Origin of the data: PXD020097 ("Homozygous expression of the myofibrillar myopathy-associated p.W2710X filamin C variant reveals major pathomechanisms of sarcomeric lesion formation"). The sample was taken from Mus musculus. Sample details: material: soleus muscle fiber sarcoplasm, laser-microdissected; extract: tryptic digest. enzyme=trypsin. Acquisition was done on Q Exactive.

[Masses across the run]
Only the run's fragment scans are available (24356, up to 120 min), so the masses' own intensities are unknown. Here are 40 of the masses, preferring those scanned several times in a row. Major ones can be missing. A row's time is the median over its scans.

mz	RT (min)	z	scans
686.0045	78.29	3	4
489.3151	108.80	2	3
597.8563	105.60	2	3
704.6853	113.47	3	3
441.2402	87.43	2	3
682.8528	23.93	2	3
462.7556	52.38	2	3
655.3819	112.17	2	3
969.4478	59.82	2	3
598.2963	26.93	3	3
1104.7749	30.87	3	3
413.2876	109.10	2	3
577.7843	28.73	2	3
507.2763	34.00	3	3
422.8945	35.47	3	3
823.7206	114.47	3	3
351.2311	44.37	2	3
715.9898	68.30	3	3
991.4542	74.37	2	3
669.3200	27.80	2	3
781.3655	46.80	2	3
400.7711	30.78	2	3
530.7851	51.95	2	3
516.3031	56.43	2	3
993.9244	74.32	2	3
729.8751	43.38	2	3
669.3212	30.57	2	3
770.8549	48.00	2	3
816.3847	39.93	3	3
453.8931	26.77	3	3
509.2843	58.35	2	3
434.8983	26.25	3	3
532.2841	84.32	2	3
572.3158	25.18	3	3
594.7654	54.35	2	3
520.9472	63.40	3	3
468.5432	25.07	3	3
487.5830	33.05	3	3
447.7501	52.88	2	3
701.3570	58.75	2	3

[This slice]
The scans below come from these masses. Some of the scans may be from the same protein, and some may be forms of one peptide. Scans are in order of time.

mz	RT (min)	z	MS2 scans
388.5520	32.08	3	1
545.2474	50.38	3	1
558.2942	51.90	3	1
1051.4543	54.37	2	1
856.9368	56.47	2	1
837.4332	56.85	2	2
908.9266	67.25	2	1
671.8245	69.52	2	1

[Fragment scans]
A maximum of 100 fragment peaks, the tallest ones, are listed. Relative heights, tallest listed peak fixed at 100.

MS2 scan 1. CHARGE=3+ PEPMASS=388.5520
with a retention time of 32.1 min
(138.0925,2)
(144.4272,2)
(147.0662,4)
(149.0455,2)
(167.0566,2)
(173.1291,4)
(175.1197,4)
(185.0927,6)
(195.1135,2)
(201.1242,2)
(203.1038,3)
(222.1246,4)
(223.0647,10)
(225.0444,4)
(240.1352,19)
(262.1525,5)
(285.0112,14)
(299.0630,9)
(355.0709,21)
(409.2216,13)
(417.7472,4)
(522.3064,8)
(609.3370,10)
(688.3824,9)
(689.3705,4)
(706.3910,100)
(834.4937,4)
Ions assigned:
y1	175.1197
y2	262.1525
y3	409.2216
y4	522.3064
y5	609.3370
y6	706.3910
y7	834.4937
y7^2	417.7472
b2	201.1242
y6-H2O	688.3824
y6-NH3	689.3705
a2	173.1291
int. PS	185.0927
Rank 1: VTEKPSIFSR
Reliability: secure, 99%

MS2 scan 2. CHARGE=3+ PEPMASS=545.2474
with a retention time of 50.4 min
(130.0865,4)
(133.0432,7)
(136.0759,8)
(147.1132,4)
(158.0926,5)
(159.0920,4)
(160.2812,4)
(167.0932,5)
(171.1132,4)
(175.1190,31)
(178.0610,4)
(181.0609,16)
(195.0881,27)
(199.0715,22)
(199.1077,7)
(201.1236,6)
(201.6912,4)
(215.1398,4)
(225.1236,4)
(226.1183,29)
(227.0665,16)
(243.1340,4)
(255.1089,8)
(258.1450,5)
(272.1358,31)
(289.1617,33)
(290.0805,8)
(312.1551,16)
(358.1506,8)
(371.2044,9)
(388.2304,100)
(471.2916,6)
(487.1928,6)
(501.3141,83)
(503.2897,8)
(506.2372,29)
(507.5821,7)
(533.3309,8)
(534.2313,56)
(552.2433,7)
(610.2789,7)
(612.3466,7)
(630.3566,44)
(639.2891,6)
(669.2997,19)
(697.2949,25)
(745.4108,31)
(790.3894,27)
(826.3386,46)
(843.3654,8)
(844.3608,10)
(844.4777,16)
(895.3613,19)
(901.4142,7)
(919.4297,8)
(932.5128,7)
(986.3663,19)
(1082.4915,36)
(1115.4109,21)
Ions assigned:
y1	175.1190
y2	289.1617
y3	388.2304
y4	501.3141
y5	630.3566
y6	790.3894
y7	919.4297
y8	1082.4915
y9^2	610.2789
b5	552.2433
y1-NH3	158.0926
y2-NH3	272.1358
y3-NH3	371.2044
y5-H2O	612.3466
y7-H2O	901.4142
b2-H2O	227.0665
b5-H2O	534.2313
b6-H2O	697.2949
b7-H2O	826.3386
b8-H2O	986.3663
b9-H2O	1115.4109
int. GH-CO	167.0932
int. LG	171.1132
int. GH	195.0881
int. EL-CO	215.1398
int. EL-H2O	225.1236
int. EL	243.1340
int. EC[Carbamidomethyl]	290.0805
int. GHY	358.1506
int. GHYE	487.1928
immonium C(cam)	133.0432
immonium Y	136.0759
Rank 1: EDLGHYEC[Carbamidomethyl]ELVNR
Reliability: secure, 99%

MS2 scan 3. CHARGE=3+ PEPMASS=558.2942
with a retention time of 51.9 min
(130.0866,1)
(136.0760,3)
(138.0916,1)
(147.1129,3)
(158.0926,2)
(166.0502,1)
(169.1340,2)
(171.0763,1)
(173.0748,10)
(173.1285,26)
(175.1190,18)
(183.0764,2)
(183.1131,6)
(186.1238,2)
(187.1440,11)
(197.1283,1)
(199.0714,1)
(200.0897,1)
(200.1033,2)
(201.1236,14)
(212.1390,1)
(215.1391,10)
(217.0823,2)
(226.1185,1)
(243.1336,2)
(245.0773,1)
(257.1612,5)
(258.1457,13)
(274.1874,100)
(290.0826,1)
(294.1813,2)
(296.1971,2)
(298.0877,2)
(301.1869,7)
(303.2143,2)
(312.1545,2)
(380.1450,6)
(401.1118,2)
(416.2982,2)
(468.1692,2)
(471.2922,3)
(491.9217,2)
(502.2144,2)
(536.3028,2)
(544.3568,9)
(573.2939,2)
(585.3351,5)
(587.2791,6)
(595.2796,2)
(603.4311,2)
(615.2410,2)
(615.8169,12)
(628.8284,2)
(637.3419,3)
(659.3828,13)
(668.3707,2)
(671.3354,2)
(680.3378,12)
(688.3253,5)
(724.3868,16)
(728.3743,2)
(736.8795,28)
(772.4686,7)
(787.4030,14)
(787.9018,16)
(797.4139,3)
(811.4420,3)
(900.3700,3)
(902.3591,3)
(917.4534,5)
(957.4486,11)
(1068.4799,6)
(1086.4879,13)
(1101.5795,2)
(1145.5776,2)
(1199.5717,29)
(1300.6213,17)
Ions assigned:
y1	175.1190
y2	274.1874
y5	585.3351
y10^2	615.8169
y11^2	680.3378
y12^2	736.8795
y13^2	787.4030
b2	201.1236
y1-NH3	158.0926
y2-NH3	257.1612
y7-NH3	811.4420
y11-H2O^2	671.3354
b2-H2O	183.1131
b3-H2O	296.1971
a2	173.1285
int. PV-CO	169.1340
int. TL-CO	187.1440
int. PV	197.1283
int. TL	215.1391
int. LE	243.1336
int. EC[Carbamidomethyl]	290.0826
int. PVD	312.1545
y13^2 iso1	787.9018
Rank 1: VTLEC[Carbamidomethyl]ELSRPVDVR
Reliability: secure, 99%

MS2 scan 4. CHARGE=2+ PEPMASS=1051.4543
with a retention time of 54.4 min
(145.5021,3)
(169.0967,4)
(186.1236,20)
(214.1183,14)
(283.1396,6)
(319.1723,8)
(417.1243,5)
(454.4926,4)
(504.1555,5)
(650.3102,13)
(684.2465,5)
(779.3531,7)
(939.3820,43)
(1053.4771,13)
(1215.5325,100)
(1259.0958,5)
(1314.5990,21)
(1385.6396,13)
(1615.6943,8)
Ions assigned:
y3	319.1723
y6	650.3102
y7	779.3531
y8	939.3820
y10	1215.5325
y11	1314.5990
y12	1385.6396
y14	1615.6943
b2	214.1183
b3-H2O	283.1396
a2	186.1236
int. ADDD	417.1243
Rank 1: NVSADDDAVYIC[Carbamidomethyl]ETTEGSR
Reliability: secure, 99%

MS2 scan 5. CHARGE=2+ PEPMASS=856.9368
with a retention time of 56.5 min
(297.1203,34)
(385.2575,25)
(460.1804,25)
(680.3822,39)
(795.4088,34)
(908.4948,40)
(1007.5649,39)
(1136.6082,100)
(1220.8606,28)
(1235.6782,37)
Ions assigned:
y3	385.2575
y6	680.3822
y7	795.4088
y8	908.4948
y9	1007.5649
y10	1136.6082
y11	1235.6782
b3-H2O	297.1203
b4-H2O	460.1804
Rank 1: EGQYVEVLDSAHPLR
Reliability: secure, 99%

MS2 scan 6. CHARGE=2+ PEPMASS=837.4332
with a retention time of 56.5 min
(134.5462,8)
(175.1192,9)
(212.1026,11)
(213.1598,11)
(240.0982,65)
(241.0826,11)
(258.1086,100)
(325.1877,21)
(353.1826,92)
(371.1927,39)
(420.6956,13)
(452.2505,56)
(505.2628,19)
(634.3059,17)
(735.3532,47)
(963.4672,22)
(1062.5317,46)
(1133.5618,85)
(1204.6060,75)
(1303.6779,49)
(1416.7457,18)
Ions assigned:
y4	505.2628
y5	634.3059
y6	735.3532
y8	963.4672
y9	1062.5317
y10	1133.5618
y11	1204.6060
y12	1303.6779
y13	1416.7457
b2	258.1086
b3	371.1927
b2-H2O	240.0982
b2-NH3	241.0826
b3-H2O	353.1826
b4-H2O	452.2505
int. IV	213.1598
Rank 1: EQIVAAVEVTEQETK
Reliability: secure, 99%

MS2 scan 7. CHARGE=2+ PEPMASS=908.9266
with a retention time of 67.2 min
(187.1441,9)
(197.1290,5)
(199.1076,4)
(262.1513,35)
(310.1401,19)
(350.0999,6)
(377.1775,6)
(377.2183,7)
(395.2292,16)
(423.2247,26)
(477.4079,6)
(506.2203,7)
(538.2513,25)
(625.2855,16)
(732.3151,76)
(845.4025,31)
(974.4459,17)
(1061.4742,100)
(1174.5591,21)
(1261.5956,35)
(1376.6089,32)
Ions assigned:
y2	262.1513
y3	377.1775
y4	506.2203
y6	732.3151
y7	845.4025
y8	974.4459
y9	1061.4742
y10	1174.5591
y11	1261.5956
y12	1376.6089
b3-H2O	310.1401
b4-H2O	423.2247
b5-H2O	538.2513
b6-H2O	625.2855
a2	199.1076
Rank 1: EPTLDSISELPEEDSR
Reliability: secure, 99%

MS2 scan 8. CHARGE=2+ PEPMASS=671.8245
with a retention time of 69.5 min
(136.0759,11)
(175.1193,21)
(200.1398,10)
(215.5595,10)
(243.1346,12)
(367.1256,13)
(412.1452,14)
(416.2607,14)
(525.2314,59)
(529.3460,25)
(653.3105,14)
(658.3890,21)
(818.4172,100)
Ions assigned:
y1	175.1193
y3	416.2607
y4	529.3460
y5	658.3890
y6	818.4172
b4	412.1452
b5	525.2314
int. EL	243.1346
Rank 1: [Gln->pyro-Glu]-QEGNLC[Carbamidomethyl]ELQIR
Reliability: secure, 99%

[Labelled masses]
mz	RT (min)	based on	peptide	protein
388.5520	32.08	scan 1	VTEKPSIFSR	Obscn
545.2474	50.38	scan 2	EDLGHYEC[Carbamidomethyl]ELVNR	Obscn
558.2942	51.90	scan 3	VTLEC[Carbamidomethyl]ELSRPVDVR	Obscn
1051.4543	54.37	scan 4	NVSADDDAVYIC[Carbamidomethyl]ETTEGSR	Obscn
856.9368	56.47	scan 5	EGQYVEVLDSAHPLR	Obscn
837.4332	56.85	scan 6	EQIVAAVEVTEQETK	a variant or close relative of Obscn
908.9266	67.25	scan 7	EPTLDSISELPEEDSR	Obscn
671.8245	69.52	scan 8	[Gln->pyro-Glu]-QEGNLC[Carbamidomethyl]ELQIR	Obscn

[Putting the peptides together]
- Scans 1, 2, 3, 4, 5, 6, 7 and 8: 8 peptides of Obscurin (Obscn, A2AAJ9) or of its close relatives.